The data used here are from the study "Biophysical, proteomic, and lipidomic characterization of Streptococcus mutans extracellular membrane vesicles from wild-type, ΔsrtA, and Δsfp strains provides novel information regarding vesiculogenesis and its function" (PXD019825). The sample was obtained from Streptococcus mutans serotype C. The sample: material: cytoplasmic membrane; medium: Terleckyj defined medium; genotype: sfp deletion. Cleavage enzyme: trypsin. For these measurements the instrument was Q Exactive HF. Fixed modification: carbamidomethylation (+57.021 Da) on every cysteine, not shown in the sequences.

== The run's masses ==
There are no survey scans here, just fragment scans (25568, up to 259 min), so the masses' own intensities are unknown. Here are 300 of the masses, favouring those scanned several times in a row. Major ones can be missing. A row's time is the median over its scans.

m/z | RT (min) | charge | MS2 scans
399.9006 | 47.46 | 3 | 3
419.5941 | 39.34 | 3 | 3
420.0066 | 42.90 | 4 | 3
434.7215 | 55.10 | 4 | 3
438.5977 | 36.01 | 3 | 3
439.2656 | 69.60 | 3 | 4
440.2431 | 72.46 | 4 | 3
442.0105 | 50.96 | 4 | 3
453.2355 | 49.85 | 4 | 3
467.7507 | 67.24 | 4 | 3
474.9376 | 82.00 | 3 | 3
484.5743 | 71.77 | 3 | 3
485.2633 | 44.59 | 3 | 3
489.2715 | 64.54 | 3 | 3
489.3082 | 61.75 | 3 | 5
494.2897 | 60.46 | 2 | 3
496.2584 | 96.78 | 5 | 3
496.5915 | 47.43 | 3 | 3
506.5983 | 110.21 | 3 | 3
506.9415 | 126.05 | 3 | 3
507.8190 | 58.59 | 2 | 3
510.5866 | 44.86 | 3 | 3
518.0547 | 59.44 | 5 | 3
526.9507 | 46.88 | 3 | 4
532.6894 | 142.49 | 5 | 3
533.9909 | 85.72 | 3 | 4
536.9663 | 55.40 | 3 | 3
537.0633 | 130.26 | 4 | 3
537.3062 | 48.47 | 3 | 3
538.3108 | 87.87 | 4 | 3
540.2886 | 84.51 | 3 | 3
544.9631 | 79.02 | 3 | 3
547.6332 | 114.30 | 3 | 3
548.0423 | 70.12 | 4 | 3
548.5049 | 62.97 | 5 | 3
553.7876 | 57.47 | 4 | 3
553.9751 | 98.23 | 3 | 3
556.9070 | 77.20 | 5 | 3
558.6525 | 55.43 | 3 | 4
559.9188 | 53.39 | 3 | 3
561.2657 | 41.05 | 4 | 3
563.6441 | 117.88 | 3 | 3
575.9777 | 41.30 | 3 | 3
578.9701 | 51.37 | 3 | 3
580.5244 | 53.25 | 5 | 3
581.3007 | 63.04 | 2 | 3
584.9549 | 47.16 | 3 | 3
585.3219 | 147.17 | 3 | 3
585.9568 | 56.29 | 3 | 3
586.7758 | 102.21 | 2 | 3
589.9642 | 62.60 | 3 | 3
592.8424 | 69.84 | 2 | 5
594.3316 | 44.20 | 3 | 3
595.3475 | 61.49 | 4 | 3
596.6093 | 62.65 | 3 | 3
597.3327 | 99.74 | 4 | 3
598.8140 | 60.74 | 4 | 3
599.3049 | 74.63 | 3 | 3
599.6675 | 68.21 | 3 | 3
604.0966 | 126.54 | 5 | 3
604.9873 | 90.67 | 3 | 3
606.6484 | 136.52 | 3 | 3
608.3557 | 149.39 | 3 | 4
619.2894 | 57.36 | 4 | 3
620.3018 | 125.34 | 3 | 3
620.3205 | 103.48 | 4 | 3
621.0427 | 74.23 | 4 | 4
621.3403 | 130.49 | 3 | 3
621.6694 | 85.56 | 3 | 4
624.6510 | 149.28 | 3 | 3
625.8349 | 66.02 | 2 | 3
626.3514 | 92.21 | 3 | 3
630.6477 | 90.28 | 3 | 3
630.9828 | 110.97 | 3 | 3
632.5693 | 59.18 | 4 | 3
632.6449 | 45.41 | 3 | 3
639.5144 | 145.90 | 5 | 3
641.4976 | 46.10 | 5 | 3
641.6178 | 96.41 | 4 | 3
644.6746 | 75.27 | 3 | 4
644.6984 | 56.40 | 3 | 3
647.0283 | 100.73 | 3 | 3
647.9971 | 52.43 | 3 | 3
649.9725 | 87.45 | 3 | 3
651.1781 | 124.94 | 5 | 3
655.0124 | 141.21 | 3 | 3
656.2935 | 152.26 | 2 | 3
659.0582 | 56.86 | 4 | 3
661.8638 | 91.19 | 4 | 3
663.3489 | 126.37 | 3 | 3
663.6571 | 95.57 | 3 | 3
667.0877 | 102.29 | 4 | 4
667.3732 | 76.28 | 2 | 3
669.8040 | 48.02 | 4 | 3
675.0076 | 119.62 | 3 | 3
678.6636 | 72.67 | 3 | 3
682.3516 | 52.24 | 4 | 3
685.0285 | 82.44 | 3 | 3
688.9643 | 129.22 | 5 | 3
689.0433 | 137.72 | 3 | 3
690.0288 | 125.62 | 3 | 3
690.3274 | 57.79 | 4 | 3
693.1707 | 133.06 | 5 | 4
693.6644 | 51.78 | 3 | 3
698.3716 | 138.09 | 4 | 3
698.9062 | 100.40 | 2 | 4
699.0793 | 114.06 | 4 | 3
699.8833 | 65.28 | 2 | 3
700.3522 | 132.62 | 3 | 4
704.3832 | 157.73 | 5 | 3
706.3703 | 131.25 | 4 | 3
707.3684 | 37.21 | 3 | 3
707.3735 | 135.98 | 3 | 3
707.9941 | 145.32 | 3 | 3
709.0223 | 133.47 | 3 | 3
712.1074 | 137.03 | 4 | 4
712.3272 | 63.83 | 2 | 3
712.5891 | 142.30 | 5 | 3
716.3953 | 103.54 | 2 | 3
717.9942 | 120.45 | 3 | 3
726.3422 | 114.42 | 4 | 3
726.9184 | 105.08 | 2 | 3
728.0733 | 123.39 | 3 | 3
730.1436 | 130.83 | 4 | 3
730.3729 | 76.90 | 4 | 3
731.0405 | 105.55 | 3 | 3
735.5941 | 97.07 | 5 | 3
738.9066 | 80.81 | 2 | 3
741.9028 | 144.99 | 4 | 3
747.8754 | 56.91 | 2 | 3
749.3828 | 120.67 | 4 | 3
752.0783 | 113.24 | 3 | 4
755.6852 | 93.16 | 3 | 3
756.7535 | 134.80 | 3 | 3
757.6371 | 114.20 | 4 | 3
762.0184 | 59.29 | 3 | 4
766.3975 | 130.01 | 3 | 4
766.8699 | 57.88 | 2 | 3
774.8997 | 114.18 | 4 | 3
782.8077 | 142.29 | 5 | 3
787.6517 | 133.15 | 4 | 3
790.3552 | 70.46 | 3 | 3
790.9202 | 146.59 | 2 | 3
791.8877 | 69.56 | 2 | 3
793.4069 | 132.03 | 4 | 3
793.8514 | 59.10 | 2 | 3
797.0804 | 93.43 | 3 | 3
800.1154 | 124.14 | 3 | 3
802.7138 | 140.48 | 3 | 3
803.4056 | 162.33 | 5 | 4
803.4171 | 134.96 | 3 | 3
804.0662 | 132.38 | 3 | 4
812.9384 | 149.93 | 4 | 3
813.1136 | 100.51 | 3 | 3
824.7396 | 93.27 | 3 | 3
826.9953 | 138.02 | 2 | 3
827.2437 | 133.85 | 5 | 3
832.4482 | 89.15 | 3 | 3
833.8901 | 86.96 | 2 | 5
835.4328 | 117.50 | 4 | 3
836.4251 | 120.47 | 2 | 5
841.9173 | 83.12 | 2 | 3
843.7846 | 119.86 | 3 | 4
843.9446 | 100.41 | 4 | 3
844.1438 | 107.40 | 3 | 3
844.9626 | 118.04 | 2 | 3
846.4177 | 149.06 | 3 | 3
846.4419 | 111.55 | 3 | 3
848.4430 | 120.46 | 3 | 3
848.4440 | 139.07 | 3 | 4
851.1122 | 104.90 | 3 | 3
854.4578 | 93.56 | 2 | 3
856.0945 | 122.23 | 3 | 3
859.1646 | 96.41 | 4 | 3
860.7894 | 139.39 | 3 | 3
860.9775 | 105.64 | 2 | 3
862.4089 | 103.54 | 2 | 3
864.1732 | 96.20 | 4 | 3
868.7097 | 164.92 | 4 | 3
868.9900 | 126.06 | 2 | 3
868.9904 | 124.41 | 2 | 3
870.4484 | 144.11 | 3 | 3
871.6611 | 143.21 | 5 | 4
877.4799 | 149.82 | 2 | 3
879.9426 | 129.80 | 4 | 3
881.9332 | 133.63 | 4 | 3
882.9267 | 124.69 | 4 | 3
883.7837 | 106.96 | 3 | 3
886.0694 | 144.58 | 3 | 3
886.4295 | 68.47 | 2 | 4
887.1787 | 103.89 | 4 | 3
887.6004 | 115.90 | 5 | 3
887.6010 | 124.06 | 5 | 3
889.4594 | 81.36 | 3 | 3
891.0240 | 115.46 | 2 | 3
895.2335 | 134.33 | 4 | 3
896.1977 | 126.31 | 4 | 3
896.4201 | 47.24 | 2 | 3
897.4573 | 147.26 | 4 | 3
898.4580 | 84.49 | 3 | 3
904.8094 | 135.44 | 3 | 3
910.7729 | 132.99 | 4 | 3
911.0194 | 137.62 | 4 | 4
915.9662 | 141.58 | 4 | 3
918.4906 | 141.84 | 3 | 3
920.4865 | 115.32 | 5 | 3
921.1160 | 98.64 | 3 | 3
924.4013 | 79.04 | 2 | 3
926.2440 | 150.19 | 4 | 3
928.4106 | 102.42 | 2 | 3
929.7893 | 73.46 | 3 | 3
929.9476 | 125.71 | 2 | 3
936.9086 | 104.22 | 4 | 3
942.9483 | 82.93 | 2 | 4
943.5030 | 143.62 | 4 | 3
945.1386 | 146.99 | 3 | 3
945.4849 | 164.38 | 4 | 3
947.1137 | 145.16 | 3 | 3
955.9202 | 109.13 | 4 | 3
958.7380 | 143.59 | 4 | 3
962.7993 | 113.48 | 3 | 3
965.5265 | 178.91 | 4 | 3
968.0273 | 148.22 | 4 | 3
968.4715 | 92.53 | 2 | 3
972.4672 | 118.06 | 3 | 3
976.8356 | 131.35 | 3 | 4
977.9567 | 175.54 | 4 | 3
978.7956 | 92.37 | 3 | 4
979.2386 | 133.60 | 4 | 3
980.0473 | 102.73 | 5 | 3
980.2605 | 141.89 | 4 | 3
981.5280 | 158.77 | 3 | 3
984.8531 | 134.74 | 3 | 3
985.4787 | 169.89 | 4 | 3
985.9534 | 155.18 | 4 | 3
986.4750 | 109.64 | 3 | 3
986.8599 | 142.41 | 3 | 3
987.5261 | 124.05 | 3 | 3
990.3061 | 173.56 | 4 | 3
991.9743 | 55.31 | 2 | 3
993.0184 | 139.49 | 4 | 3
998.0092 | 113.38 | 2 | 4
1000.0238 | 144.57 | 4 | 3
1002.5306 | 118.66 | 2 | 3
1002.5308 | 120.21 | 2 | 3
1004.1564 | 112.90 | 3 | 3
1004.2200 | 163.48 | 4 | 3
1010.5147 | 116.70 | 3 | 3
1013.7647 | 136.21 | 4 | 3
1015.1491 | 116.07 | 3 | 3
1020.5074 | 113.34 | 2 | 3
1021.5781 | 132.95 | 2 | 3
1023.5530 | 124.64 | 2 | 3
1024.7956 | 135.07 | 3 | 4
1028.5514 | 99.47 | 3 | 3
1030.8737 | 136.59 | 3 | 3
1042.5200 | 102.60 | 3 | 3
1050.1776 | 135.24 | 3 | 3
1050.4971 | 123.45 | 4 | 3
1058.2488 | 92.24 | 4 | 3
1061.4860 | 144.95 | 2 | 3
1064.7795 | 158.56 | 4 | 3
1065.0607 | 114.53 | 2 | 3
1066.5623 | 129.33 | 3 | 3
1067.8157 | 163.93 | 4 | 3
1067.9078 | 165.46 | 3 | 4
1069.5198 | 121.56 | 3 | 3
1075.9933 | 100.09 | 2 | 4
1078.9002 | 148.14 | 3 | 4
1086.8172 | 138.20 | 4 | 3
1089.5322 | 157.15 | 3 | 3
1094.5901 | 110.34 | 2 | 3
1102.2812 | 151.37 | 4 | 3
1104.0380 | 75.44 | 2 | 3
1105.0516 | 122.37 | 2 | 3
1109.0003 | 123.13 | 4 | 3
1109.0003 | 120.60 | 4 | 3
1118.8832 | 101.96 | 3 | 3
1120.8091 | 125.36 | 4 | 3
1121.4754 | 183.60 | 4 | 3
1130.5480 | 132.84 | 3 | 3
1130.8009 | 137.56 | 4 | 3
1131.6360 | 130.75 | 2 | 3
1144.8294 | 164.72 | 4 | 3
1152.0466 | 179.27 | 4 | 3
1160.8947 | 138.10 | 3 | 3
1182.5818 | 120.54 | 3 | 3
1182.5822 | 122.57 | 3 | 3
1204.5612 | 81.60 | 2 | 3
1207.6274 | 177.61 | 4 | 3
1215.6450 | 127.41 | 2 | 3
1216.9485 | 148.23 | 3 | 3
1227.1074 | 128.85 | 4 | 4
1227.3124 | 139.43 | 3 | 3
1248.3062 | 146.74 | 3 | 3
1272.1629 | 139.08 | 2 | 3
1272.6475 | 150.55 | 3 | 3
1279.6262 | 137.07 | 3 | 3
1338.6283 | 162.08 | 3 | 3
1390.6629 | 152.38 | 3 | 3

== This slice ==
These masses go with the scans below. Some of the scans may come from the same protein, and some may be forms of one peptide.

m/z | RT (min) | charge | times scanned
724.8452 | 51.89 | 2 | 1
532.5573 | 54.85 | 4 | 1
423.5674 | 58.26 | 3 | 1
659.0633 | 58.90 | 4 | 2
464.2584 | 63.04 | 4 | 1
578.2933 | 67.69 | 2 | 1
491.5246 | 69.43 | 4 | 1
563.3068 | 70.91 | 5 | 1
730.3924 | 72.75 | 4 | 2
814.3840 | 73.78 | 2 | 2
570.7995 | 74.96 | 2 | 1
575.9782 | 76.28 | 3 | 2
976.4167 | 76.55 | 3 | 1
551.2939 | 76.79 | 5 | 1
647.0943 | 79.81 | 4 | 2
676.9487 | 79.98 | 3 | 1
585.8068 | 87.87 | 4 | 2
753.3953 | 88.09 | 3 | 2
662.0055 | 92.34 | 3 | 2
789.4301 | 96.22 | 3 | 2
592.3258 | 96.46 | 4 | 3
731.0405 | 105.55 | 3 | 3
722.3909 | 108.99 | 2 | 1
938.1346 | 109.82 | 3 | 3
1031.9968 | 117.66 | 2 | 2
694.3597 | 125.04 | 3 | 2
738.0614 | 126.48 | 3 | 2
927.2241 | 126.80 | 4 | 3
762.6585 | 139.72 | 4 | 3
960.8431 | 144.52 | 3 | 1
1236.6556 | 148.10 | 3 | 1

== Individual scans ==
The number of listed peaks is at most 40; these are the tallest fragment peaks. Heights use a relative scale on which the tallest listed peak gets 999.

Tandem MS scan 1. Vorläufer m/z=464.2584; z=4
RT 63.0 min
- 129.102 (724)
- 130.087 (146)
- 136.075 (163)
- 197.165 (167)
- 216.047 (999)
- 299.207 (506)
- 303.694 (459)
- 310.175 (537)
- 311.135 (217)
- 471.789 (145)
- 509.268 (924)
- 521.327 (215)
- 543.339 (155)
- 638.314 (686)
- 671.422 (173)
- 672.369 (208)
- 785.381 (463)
Peaks accounted for: 509.268 y4, 129.102 y1-H2O, 638.314 y5, 310.175 y2, 299.207 b3, 785.381 y6, 672.369 PFKEGL internal, 671.422 b6, 136.075 immonium Y, 130.087 y1-NH3
Possible identities:
  KGLPFKEGLVFEAQYK (0.90)

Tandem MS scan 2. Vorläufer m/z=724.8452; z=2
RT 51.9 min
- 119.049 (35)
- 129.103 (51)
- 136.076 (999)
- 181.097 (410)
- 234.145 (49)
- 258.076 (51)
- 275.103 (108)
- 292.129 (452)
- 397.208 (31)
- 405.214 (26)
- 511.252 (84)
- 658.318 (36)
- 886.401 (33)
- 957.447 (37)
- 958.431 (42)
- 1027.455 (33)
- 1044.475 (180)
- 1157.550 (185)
Peaks accounted for: 136.076 immonium Y, 292.129 b2, 1157.550 y10, 1044.475 y9, 275.103 b2-NH3, 511.252 y4, 129.103 y1-H2O, 234.145 y2, 957.447 y8, 658.318 y5, 1027.455 y9-NH3, 886.401 y7, 397.208 y3, 405.214 b3
Possible identities:
  YQLSANNFNYSK (0.99)

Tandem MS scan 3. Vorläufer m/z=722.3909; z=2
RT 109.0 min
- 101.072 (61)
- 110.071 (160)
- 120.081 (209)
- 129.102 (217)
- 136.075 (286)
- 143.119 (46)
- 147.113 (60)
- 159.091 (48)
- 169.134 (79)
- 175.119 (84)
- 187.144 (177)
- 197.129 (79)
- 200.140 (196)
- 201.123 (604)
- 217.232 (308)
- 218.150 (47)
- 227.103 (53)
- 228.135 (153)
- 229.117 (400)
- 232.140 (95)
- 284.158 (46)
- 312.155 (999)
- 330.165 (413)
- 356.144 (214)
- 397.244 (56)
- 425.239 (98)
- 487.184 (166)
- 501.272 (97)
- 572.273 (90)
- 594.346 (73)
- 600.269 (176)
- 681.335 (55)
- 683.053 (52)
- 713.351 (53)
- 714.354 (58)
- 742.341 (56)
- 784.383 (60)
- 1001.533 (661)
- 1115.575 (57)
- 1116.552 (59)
Peaks accounted for: 312.155 b3-H2O, 1001.533 y9, 201.123 a2, 330.165 b3, 229.117 b2, 129.102 y1-H2O, 356.144 PEE internal, 200.140 y2-H2O, 600.269 PEEML internal, 487.184 PEEM internal, 425.239 b4-H2O, 501.272 y9^2, 147.113 y1, 227.103 PE internal, 713.351 PEEMLL internal, 218.150 y2
Possible identities:
  DLTIPEEMLLAAK (0.90)

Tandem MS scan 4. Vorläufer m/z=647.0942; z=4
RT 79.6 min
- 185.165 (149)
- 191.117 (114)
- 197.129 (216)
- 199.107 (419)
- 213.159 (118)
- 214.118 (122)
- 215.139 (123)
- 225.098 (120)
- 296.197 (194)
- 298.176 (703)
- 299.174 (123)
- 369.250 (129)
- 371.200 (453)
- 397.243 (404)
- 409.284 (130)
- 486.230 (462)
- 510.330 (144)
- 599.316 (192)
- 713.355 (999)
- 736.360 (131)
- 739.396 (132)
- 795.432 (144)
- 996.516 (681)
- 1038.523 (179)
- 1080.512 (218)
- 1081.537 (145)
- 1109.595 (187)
Peaks accounted for: 713.355 y6, 298.176 b3, 996.516 y9, 486.230 y4, 371.200 y3, 199.107 b2, 397.243 b4, 197.129 PV internal, 296.197 PVV internal, 599.316 y5, 1109.595 y10, 1038.523 y19^2, 185.165 VL-CO internal, 510.330 b5, 795.432 b15^2, 409.284 PVVL internal, 369.250 a4, 214.118 VN internal, 225.098 HS internal, 213.159 VL internal
Possible identities:
  TPVVLSGTVDLEHQLPSVNIDHSK (0.90)

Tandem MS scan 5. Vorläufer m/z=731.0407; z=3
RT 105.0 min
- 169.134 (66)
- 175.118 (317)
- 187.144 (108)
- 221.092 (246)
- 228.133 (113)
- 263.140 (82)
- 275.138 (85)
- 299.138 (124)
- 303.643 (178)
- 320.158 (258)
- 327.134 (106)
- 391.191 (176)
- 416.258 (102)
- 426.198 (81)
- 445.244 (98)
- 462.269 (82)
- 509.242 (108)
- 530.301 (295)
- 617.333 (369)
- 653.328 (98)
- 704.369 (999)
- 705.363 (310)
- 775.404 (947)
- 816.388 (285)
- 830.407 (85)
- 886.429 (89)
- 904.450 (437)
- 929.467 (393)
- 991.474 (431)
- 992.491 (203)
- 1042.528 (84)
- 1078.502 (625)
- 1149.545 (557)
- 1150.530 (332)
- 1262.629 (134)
Peaks accounted for: 704.369 y6, 775.404 y7, 1078.502 y10, 1149.545 y11, 904.450 y8, 991.474 y9, 929.467 b8, 617.333 y5, 175.118 y1, 530.301 y4, 816.388 b7, 320.158 b3, 221.092 b2, 391.191 b4, 1262.629 y12, 299.138 YY-CO internal, 228.133 NL internal, 327.134 YY internal, 416.258 y3, 653.328 b6, 886.429 y8-H2O, 263.140 VY internal, 426.198 VYY internal
Possible identities:
  YGVAVYYIIASSEASSNLQR (0.99)

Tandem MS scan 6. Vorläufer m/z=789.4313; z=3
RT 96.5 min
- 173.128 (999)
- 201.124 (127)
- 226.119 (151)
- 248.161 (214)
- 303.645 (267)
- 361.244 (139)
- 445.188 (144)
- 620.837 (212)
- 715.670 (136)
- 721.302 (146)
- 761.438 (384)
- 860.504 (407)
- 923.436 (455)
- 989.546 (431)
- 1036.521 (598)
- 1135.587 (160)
Peaks accounted for: 173.128 a2, 1036.521 b9, 923.436 b8, 989.546 y9, 860.504 y8, 761.438 y7, 248.161 y2, 1135.587 b10, 445.188 b4, 361.244 y3, 201.124 b2
Possible identities:
  SIDELHDLLVNKEVSALELTK (0.99)

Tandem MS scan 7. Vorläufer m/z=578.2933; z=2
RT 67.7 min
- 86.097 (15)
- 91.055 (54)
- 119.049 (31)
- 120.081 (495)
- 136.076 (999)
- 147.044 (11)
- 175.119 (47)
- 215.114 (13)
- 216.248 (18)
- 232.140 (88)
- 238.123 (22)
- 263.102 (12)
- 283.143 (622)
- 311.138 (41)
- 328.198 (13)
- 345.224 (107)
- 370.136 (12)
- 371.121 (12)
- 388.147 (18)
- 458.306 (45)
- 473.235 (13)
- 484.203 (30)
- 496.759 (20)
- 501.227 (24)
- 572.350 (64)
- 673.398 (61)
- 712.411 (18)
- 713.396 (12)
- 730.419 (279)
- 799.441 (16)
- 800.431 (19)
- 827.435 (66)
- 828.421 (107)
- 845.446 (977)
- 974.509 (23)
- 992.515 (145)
Peaks accounted for: none
Possible identities: unknown

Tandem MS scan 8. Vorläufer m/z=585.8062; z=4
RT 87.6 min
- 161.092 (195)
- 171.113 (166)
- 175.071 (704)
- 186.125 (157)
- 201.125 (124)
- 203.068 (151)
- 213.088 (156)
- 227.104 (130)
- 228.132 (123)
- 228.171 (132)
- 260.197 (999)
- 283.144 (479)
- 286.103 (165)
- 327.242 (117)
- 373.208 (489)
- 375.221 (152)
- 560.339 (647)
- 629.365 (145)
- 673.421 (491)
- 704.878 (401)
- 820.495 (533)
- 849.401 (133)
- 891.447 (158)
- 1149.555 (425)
Peaks accounted for: 260.197 y2, 175.071 a2, 560.339 y5, 820.495 y7, 673.421 y6, 704.878 y12^2, 171.113 IG internal, 286.103 b3-H2O, 186.125 GK internal, 213.088 PD internal, 375.221 y3, 203.068 b2, 228.171 VK internal, 327.242 VKV internal
Possible identities:
  DSTSSQVKVPDFTQFIGKDIK (0.90)

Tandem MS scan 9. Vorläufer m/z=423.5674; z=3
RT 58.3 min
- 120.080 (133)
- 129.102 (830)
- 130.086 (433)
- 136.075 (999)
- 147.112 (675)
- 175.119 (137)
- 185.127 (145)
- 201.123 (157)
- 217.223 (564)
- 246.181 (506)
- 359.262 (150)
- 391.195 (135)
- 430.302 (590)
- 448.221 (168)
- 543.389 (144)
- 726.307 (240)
Peaks accounted for: 136.075 immonium Y, 129.102 y1-H2O, 147.112 y1, 430.302 y4, 246.181 y2, 130.086 y1-NH3, 726.307 b6, 448.221 b4, 359.262 y3, 185.127 IA internal, 543.389 y5, 391.195 b3, 120.080 immonium F
Possible identities:
  KFDGYDIALVK (0.99)

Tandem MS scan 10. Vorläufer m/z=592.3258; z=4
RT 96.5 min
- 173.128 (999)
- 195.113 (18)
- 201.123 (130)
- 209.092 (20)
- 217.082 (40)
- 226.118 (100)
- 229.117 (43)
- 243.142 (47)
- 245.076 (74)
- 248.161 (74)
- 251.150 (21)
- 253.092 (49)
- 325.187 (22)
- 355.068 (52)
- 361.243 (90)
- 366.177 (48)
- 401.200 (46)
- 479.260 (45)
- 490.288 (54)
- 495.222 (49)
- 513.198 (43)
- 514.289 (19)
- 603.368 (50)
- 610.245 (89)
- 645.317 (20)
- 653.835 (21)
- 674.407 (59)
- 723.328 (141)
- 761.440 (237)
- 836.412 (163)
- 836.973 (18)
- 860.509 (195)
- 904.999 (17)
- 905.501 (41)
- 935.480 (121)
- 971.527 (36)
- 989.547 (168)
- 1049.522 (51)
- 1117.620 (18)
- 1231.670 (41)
Same neutral mass as scan 6, at another charge and at about the same time. The peaks in common include scan 6's b2, y2, y3, y7, y8 and y9.
Peaks accounted for: 173.128 a2, 761.440 y7, 860.509 y8, 989.547 y9, 201.123 b2, 361.243 y3, 248.161 y2, 245.076 DE internal, 674.407 y6, 490.288 y4, 603.368 y5, 253.092 HD internal, 495.222 DELH internal, 366.177 LHD internal, 243.142 NK internal, 401.200 SALE internal, 479.260 LHDL internal, 229.117 ID internal, 1231.670 y11, 217.082 DE-CO internal, 971.527 y9-H2O, 251.150 LH internal, 904.999 y16^2
Possible identities:
  SIDELHDLLVNKEVSALELTK (0.99)

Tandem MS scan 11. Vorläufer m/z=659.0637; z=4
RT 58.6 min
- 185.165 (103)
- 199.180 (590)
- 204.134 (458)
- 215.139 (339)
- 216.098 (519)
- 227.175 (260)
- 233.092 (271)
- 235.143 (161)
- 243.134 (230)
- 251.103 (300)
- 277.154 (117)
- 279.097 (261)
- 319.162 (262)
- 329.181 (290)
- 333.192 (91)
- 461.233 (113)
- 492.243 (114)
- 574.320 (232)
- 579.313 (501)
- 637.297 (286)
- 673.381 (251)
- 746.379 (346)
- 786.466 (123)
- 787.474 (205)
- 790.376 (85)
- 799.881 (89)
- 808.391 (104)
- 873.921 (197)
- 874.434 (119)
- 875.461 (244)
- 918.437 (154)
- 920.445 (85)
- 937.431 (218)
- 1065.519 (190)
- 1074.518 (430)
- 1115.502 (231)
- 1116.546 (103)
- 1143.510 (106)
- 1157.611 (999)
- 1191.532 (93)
Peaks accounted for: none
Possible identities: no confident match

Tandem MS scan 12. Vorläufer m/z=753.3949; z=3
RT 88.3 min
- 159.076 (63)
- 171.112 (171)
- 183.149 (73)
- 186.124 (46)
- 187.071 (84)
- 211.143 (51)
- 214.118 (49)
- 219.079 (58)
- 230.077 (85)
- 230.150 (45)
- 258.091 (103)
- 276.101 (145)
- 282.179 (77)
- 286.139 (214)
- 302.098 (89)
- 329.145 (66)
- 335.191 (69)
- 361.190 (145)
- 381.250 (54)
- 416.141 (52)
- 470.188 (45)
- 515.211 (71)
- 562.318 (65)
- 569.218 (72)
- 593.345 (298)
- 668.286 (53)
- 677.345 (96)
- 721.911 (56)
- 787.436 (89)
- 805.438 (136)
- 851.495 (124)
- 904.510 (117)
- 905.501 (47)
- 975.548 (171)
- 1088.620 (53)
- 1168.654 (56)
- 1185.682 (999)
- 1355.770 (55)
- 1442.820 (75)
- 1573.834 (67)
Peaks accounted for: 1185.682 y11, 593.345 y11^2, 286.139 b3, 975.548 y9, 171.112 b2, 276.101 MSG internal, 805.438 y7, 904.510 y8, 258.091 MSG-H2O internal, 677.345 y6, 302.098 DAD internal, 787.436 y15^2, 230.077 DN internal, 187.071 DA internal, 282.179 PLA internal, 1442.820 y14, 183.149 IP-CO internal, 569.218 b6-NH3, 335.191 y3, 329.145 DNV internal, 562.318 y5, 159.076 DA-CO internal, 219.079 MS internal, 721.911 y14^2, 1168.654 y11-NH3, 1355.770 y13, 381.250 GIPL internal, 1088.620 y10, 668.286 b7-NH3, 416.141 DADN internal, 211.143 IP internal, 214.118 NV internal, 186.124 NV-CO internal, 230.150 y2-H2O
Possible identities:
  GIDADNVMSGIPLAVKDNISTK (0.99)

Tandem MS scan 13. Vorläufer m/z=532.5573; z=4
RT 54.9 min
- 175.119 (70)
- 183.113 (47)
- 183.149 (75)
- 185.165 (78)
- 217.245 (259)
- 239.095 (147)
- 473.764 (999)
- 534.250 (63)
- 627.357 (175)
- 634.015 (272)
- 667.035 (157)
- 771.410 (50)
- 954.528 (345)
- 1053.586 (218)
Peaks accounted for: 473.764 y8^2, 634.015 y16^3, 627.357 y6, 667.035 y17^3, 175.119 y1, 771.410 y13-NH3^2
Possible identities:
  KVLEVIDRLDYRPNAVAR (0.90)

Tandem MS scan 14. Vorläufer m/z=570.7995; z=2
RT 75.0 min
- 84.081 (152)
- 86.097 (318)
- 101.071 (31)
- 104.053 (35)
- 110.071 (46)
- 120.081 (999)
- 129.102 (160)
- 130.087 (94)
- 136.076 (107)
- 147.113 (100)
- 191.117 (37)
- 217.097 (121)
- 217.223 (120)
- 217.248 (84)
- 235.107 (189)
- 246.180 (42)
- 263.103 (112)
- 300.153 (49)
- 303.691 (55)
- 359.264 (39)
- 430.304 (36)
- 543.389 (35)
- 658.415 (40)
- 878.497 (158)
Relative to scan 9, this peptide measures about 128.10 Da lighter. The peaks in common include that scan's y1, y2, y3, y4 and y5. Moved by the same mass: scan 9's b3 to 263.103 (b2 here).
Peaks accounted for: 120.081 immonium F, 86.097 immonium L/I, 235.107 a2, 129.102 y1-H2O, 878.497 y8, 84.081 immonium K-NH3, 263.103 b2, 136.076 immonium Y, 147.113 y1, 130.087 y1-NH3, 246.180 y2, 658.415 y6, 359.264 y3, 430.304 y4, 543.389 y5
Possible identities:
  FDGYDIALVK (0.99)

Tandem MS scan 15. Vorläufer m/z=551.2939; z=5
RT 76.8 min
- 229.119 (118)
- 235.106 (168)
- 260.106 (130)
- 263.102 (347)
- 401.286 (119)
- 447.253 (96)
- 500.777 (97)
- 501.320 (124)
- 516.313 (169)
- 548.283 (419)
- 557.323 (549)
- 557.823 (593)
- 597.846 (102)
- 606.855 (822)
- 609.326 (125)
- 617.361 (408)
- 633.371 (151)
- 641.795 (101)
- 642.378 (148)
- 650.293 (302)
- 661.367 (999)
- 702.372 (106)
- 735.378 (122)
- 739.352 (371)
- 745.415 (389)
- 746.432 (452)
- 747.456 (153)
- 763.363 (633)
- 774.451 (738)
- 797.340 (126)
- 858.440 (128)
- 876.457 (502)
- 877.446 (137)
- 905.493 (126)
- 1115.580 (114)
Peaks accounted for: none
Possible identities: not identified

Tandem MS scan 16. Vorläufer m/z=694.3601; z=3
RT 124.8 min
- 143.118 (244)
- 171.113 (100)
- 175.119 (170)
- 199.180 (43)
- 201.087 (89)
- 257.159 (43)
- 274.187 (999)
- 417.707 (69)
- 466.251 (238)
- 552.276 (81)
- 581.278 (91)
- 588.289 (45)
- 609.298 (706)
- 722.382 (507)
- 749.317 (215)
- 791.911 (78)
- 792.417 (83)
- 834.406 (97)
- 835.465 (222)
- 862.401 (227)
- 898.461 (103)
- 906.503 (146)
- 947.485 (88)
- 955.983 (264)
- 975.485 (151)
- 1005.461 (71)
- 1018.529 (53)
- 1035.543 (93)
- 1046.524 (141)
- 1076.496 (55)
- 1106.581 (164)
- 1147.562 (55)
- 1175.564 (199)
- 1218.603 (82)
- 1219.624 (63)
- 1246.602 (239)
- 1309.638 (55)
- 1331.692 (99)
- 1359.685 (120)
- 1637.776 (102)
Peaks accounted for: none
Possible identities: no peptide assigned

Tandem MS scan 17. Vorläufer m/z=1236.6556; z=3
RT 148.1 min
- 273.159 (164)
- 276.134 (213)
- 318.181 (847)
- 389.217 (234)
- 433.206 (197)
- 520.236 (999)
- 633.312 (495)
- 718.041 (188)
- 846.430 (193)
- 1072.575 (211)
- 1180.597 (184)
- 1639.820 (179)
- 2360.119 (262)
Peaks accounted for: 520.236 y5, 318.181 b3, 389.217 IAFG internal, 276.134 AFG internal, 433.206 y4, 846.430 y8
Possible identities:
  FGLIAFGSSLDQIGPFSQTVKENAQLLNVISGNDK (0.60)

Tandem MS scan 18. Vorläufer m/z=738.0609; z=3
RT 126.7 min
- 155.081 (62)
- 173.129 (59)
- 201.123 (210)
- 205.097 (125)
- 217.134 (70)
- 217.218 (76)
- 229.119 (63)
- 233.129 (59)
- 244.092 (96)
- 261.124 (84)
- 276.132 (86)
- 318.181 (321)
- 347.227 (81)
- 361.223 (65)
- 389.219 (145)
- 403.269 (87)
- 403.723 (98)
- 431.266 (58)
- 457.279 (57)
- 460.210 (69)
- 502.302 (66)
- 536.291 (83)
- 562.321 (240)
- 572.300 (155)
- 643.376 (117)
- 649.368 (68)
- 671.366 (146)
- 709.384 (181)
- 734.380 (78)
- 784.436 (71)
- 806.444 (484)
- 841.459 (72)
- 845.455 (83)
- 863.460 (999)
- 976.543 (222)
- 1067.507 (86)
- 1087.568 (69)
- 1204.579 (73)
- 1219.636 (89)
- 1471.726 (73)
Peaks accounted for: 863.460 y8, 806.444 y7, 318.181 b3, 562.321 y5, 976.543 y9, 201.123 SL internal, 709.384 y6, 389.219 IAFG internal, 205.097 b2, 403.723 y7^2, 244.092 DQ internal, 1219.636 y11, 403.269 a4, 276.132 AFG internal, 845.455 y8-H2O, 347.227 y3, 1087.568 y10-NH3, 649.368 b6, 502.302 b5, 229.119 LD internal, 155.081 GP internal, 173.129 SL-CO internal, 431.266 b4, 457.279 y4-H2O
Possible identities:
  FGLIAFGSSLDQIGPFSQTVK (0.99)

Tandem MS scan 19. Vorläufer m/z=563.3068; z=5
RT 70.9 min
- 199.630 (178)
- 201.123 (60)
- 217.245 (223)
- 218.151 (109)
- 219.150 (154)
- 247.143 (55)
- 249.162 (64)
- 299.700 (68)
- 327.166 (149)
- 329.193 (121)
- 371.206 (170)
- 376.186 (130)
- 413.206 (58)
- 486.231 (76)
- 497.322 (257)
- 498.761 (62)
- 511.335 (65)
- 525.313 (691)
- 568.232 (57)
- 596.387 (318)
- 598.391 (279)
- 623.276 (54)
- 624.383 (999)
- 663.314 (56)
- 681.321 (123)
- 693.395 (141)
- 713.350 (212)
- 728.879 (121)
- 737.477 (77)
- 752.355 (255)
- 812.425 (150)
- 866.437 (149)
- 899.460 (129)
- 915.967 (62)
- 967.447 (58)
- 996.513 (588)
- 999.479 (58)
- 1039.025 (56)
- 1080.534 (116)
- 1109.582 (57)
Relative to scan 4, the neutral mass is about 227.15 Da heavier. Recurring here: scan 4's y3, y4, y6, y9 and y10. Shifted by that mass: scan 4's b3 to 525.313 (b5 here), b4 to 624.383 (b6 here), b5 to 737.477 (b7 here).
Peaks accounted for: 624.383 b6, 525.313 b5, 996.513 y9, 596.387 a6, 497.322 a5, 713.350 y6, 371.206 y3, 812.425 y7, 866.437 y15^2, 899.460 y8, 329.193 b3, 737.477 b7, 486.231 y4, 915.967 y16^2, 498.761 y9^2, 201.123 LS internal, 1109.582 y10
Possible identities:
  ARTPVVLSGTVDLEHQLPSVNIDHSK (0.99)
Likely interfering peptide: AEEHTIALGQMTEKIPAIVAK [z=4] - 218.151 y2, 568.232 b5, 598.391 y6, 681.321 b6, 752.355 b7

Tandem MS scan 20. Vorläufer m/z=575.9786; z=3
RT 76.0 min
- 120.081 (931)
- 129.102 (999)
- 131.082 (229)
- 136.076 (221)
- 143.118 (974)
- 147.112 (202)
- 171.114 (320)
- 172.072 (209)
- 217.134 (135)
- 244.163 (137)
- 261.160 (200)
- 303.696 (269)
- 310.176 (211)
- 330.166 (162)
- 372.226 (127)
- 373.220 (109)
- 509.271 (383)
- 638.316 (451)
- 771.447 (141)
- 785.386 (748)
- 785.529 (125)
Relative to scan 1, this peptide measures about 128.09 Da lighter. Shared peaks include that scan's y2, y4, y5 and y6. Moved by the same mass: that scan's b3 to 171.114 (b2 here).
Peaks accounted for: 129.102 y1-H2O, 143.118 a2, 120.081 immonium F, 785.386 y6, 638.316 y5, 509.271 y4, 171.114 b2, 136.076 immonium Y, 310.176 y2, 147.112 y1
Possible identities:
  GLPFKEGLVFEAQYK (0.90)

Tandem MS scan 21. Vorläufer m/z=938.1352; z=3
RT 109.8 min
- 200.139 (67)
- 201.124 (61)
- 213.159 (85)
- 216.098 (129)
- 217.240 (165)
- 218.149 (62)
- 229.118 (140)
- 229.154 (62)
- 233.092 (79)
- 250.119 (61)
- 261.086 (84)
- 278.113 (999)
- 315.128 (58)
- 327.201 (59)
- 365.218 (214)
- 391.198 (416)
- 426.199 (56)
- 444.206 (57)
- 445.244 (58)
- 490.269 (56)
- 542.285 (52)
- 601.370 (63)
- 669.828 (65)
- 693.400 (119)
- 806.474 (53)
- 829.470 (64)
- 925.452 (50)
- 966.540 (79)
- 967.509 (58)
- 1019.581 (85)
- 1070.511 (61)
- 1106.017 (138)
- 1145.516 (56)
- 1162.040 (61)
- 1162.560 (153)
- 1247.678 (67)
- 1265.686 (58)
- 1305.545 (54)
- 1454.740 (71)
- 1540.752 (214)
Peaks accounted for: 278.113 b2, 391.198 b3, 365.218 y3, 229.118 EV internal, 216.098 NT internal, 693.400 y6, 213.159 IV internal, 1019.581 y9, 261.086 b2-NH3, 200.139 y2-H2O, 1247.678 y11, 218.149 y2, 250.119 a2, 201.124 y2-NH3, 327.201 NIV internal, 490.269 b4, 1305.545 b12-NH3, 806.474 y7, 925.452 y16^2
Possible identities:
  YNIVLASSDEDDDKEVNVINTLFAK (0.90)

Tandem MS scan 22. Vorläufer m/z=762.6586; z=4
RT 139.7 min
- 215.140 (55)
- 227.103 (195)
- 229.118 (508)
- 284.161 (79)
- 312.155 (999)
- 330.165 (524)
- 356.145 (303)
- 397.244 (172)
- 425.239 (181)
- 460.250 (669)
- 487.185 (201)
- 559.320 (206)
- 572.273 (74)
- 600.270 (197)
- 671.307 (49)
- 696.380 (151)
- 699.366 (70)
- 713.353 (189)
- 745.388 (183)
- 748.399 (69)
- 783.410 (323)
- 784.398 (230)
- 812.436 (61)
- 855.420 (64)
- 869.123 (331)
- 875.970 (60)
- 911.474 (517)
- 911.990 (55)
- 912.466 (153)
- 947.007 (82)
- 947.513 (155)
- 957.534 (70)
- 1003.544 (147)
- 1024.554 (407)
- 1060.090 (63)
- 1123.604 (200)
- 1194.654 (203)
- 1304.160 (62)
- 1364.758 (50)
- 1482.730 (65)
Peaks accounted for: 312.155 b3-H2O, 460.250 y4, 330.165 b3, 911.474 y8, 229.118 b2, 1024.554 y9, 869.123 y24^3, 783.410 y7, 356.145 PEE internal, 559.320 y5, 1194.654 y11, 487.185 PEEM internal, 1123.604 y10, 600.270 PEEML internal, 227.103 PE internal, 713.353 PEEMLL internal, 425.239 b4-H2O, 947.513 y18^2+i, 696.380 y6, 1003.544 y19^2, 947.007 y18^2, 1060.090 y20^2, 875.970 y16^2, 215.140 LT internal, 1364.758 y13
Possible identities:
  DLTIPEEMLLAAKEEGIAVLQSHVPTSR (0.99)

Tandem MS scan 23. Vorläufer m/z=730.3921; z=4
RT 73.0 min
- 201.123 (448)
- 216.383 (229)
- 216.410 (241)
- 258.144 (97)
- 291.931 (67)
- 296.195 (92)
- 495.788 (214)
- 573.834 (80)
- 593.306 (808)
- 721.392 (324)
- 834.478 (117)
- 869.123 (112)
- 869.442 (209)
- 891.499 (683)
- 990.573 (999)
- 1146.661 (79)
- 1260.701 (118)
Peaks accounted for: 990.573 y9, 593.306 y5, 891.499 y8, 201.123 b2, 721.392 y6, 495.788 y9^2, 1260.701 y12, 834.478 y7, 869.123 y26^3, 258.144 SLG internal, 296.195 b3-H2O, 573.834 y11^2, 1146.661 y11
Possible identities:
  LSLGSDTGGSIRQPAAFNGVVGIKPTYGR (0.90)

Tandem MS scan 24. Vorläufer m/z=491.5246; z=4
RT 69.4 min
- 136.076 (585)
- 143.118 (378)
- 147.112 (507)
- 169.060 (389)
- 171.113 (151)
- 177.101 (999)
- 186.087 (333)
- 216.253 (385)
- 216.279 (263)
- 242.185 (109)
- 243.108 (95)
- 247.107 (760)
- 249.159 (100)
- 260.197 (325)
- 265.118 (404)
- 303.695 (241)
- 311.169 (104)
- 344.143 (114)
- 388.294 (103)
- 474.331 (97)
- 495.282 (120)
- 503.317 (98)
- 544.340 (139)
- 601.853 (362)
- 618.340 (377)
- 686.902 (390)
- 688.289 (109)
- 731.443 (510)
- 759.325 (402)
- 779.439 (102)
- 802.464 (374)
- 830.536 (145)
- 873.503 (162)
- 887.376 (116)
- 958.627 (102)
Peaks accounted for: 136.076 immonium Y, 147.112 y1, 265.118 a2, 686.902 y12^2, 601.853 y10^2, 260.197 y2, 830.536 y7, 544.340 y9^2, 242.185 y2-H2O, 779.439 y14^2, 958.627 y8, 474.331 y4, 243.108 GQG internal
Possible identities:
  EYIGQGIDEKVKETILK (0.99)
Likely interfering peptide: GFDTERDAAQAALDDLKK [z=4] - 388.294 y3, 503.317 y4, 802.464 y7, 873.503 y8

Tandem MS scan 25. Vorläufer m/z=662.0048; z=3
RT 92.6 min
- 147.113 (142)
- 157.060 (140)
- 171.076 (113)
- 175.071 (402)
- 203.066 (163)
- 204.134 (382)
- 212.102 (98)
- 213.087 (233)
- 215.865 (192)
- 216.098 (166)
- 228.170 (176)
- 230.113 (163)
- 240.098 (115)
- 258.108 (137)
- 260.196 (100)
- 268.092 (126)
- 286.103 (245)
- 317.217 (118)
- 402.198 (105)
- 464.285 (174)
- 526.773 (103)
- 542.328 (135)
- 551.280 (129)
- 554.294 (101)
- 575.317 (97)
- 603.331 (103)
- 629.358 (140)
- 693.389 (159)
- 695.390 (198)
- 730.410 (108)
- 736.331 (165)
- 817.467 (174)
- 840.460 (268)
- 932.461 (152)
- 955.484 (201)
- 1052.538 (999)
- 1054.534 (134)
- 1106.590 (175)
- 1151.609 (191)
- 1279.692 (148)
Compared with scan 8, this peptide measures about 356.20 Da lighter. The peaks in common include that scan's b2. Shifted by that mass, divided by the ion's charge: that scan's y5 to 204.134 (y2 here), y6 to 317.217 (y3 here), y7 to 464.285 (y4 here), y12^2 to 526.773 (y9^2 here).
Peaks accounted for: 1052.538 y9, 175.071 a2, 204.134 y2, 840.460 y7, 286.103 b3-H2O, 213.087 PD internal, 955.484 y8, 1151.609 y10, 228.170 VK internal, 464.285 y4, 216.098 SQ internal, 736.331 PDFTQF internal, 230.113 TQ internal, 203.066 b2, 693.389 y6, 932.461 b9, 1279.692 y11, 147.113 y1, 317.217 y3, 402.198 SSQV internal, 526.773 y9^2, 212.102 TQ-H2O internal, 575.317 y5-NH3
Possible identities:
  DSTSSQVKVPDFTQFIGK (0.99)

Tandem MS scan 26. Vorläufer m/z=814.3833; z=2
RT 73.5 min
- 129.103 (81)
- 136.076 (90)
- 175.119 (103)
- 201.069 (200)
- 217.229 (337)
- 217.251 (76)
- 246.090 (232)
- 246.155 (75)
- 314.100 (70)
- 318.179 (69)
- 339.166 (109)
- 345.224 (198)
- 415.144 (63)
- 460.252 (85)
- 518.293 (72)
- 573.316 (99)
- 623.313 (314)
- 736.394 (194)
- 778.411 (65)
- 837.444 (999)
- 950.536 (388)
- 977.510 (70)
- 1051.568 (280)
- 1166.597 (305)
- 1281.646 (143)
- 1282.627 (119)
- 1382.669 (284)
Peaks accounted for: 837.444 y7, 950.536 y8, 623.313 y5, 1166.597 y10, 1382.669 y12, 1051.568 y9, 246.090 b2, 345.224 y3, 736.394 y6, 1281.646 y11, 175.119 y1, 136.076 immonium Y, 460.252 y4, 246.155 y2
Possible identities:
  MNTDDTITIYDVAR (0.99)

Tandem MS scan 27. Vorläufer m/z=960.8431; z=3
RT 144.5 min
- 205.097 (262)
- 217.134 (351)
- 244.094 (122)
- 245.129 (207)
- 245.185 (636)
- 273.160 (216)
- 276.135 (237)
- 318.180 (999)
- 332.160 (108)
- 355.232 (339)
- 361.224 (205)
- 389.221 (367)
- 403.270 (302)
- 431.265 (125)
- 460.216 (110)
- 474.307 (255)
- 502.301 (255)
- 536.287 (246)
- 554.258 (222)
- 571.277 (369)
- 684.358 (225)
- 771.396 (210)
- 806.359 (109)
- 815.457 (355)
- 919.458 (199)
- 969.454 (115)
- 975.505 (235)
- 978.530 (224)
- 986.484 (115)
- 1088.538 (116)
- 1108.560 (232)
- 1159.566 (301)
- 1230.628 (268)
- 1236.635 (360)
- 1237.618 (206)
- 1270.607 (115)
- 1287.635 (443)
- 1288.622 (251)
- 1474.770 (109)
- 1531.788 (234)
Against scan 18, this peptide measures about 668.35 Da heavier. The peaks in common include that scan's b2, b3, b4 and b5. Shifted by that mass: that scan's y7 to 1474.770 (y13 here), y8 to 1531.788 (y14 here).
Peaks accounted for: 318.180 b3, 245.185 y2, 1236.635 b12, 815.457 y7, 355.232 y3-H2O, 403.270 a4, 205.097 b2, 502.301 b5, 474.307 a5, 276.135 AFG internal, 1531.788 y14, 1108.560 b11, 431.265 b4, 460.216 PFSQ internal, 1474.770 y13, 332.160 PFS internal
Possible identities:
  FGLIAFGSSLDQIGPFSQTVKENAQLL (0.90)

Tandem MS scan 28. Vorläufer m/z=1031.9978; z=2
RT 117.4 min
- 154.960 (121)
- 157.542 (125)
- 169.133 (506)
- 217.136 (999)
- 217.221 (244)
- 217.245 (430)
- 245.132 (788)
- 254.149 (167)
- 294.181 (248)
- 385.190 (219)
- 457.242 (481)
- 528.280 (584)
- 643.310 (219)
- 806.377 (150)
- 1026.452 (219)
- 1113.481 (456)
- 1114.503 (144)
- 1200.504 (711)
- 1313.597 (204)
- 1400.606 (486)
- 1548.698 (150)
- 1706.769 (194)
Peaks accounted for: 217.136 a2, 245.132 b2, 1200.504 y10, 528.280 y4, 457.242 y3, 1113.481 y9, 294.181 y2, 643.310 y5, 1026.452 y8, 1313.597 y11, 806.377 y6
Possible identities:
  IMLGTFSLSSGYYDAYFK (0.99)

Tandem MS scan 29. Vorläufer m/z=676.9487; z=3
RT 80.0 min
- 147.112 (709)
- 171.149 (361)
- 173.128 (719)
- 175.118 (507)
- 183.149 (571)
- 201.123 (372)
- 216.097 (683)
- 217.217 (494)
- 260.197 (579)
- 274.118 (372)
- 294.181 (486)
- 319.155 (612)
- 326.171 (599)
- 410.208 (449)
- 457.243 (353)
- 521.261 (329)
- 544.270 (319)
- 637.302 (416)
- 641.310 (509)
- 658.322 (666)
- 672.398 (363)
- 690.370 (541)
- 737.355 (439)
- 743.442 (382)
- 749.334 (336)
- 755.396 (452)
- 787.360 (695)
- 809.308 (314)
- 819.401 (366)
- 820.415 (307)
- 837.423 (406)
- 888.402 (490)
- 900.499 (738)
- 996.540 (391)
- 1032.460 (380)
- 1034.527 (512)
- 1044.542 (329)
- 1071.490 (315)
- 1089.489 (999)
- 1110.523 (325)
Peaks accounted for: 1089.489 y10, 147.112 y1, 787.360 y6, 216.097 b2, 658.322 y5, 888.402 y7, 294.181 y2, 1032.460 y9, 457.243 y3, 544.270 y4, 809.308 b7
Possible identities:
  TNMDEFAMGGSTENSYFK (0.99)

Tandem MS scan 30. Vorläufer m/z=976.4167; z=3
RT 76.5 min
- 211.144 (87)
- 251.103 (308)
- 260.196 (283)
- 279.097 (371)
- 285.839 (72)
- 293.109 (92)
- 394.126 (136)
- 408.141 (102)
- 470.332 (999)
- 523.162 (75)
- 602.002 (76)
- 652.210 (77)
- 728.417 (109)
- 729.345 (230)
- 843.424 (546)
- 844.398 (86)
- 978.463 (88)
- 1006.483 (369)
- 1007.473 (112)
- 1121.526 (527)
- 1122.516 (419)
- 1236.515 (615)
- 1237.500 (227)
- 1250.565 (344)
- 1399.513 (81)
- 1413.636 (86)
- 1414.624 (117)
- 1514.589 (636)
Peaks accounted for: 470.332 y4, 1514.589 b12, 1236.515 b10, 1121.526 y9, 279.097 YD internal, 1250.565 y10, 251.103 YD-CO internal, 260.196 y2, 729.345 b6, 728.417 y6, 408.141 DYE internal, 293.109 YE internal, 211.144 PI internal, 1413.636 y11, 523.162 DYED internal
Possible identities:
  TRDLNENYDDYDYEDYDEEPIIK (0.90)

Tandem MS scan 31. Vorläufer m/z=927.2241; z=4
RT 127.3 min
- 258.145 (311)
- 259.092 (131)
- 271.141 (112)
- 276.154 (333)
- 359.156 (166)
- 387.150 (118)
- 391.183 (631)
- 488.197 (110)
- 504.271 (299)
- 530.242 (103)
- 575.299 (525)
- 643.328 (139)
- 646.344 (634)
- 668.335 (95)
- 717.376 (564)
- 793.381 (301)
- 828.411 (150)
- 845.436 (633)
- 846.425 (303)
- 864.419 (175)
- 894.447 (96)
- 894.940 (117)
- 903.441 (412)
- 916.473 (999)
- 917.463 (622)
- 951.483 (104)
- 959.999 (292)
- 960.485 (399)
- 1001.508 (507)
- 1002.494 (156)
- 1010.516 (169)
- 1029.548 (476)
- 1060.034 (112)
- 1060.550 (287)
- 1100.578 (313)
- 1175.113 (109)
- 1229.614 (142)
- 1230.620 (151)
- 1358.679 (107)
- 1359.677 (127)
Peaks accounted for: 916.473 y9, 646.344 y6, 845.436 y8, 391.183 y3, 717.376 y7, 575.299 y5, 1001.508 b18-H2O^2, 1029.548 y10, 903.441 b16^2, 276.154 y2, 1100.578 y11, 258.145 y2-H2O, 504.271 y4, 959.999 b17^2, 1010.516 b18^2, 359.156 TQE internal, 1230.620 b22-NH3^2, 828.411 y8-NH3, 1229.614 y12, 643.328 b6, 259.092 EE internal, 1359.677 y13+i, 387.150 QEE internal, 894.940 b16-NH3^2, 271.141 AQA internal, 1060.034 b19^2, 488.197 TQEE internal, 1358.679 y13, 951.483 b17-NH3^2, 530.242 b5, 894.447 y17^2
Possible identities:
  ATLEDIKEREETVGSFITVTQEEALAQAAAIDEK (0.99)

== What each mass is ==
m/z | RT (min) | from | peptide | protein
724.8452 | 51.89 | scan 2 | YQLSANNFNYSK | Transporter substrate-binding domain-containing protein (A0AAX1JZT6)
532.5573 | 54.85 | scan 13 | KVLEVIDRLDYRPNAVAR | ccpA
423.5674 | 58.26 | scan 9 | KFDGYDIALVK | Transporter substrate-binding domain-containing protein (A0AAX1JZT6)
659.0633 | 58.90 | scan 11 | unlabelled | -
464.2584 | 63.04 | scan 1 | KGLPFKEGLVFEAQYK | ccpA
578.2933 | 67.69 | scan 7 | unlabelled | -
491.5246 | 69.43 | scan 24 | EYIGQGIDEKVKETILK | gatA
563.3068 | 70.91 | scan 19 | ARTPVVLSGTVDLEHQLPSVNIDHSK | ccpA
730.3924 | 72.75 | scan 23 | LSLGSDTGGSIRQPAAFNGVVGIKPTYGR | gatA
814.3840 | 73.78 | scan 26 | MNTDDTITIYDVAR | ccpA
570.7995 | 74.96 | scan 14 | FDGYDIALVK | Transporter substrate-binding domain-containing protein (A0AAX1JZT6)
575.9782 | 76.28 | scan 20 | GLPFKEGLVFEAQYK | ccpA
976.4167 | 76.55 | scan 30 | TRDLNENYDDYDYEDYDEEPIIK | macP
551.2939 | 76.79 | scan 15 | unlabelled | -
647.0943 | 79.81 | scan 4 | TPVVLSGTVDLEHQLPSVNIDHSK | ccpA
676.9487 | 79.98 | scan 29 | TNMDEFAMGGSTENSYFK | gatA
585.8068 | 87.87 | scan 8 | DSTSSQVKVPDFTQFIGKDIK | gatA
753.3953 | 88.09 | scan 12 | GIDADNVMSGIPLAVKDNISTK | gatA
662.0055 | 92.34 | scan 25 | DSTSSQVKVPDFTQFIGK | gatA
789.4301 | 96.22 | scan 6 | SIDELHDLLVNKEVSALELTK | gatA
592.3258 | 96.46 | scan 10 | SIDELHDLLVNKEVSALELTK | gatA
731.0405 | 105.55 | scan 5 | YGVAVYYIIASSEASSNLQR | gatA
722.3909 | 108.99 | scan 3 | DLTIPEEMLLAAK | hprK
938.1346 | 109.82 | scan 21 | YNIVLASSDEDDDKEVNVINTLFAK | ccpA
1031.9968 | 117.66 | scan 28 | IMLGTFSLSSGYYDAYFK | gatA
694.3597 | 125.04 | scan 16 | unlabelled | -
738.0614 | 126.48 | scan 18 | FGLIAFGSSLDQIGPFSQTVK | gatA
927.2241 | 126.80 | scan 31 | ATLEDIKEREETVGSFITVTQEEALAQAAAIDEK | gatA
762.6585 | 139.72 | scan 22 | DLTIPEEMLLAAKEEGIAVLQSHVPTSR | hprK
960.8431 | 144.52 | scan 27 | FGLIAFGSSLDQIGPFSQTVKENAQLL | gatA
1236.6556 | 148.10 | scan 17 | FGLIAFGSSLDQIGPFSQTVKENAQLLNVISGNDK (uncertain) | gatA, if the peptide is right

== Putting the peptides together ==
- Scans 1, 4, 13, 19, 20, 21 and 26: 7 peptides of Catabolite control protein A (ccpA, O07329). These scans cover residues 1-14, 40-57, 95-119, 142-167 and 210-225 of its 333 residues.
- Scans 2, 9 and 14: 3 peptides of Transporter substrate-binding domain-containing protein (IGS65_005615, A0AAX1JZT6). These scans cover residues 51-61 and 91-102 of its 273 residues.
- Scans 3 and 22: 2 peptides of HPr kinase/phosphorylase (hprK, Q9ZA56). These scans cover residues 91-118 of its 311 residues.
- Scans 5, 6, 8, 10, 12, 18, 23, 24, 25, 27, 28, 29 and 31: 12 peptides of Glutamyl-tRNA(Gln) amidotransferase subunit A (gatA, Q8DSG5). These scans cover residues 7-83, 120-137, 167-195, 199-225, 235-255, 264-280, 302-321 and 357-374 of its 488 residues. Scan 17 may belong here too.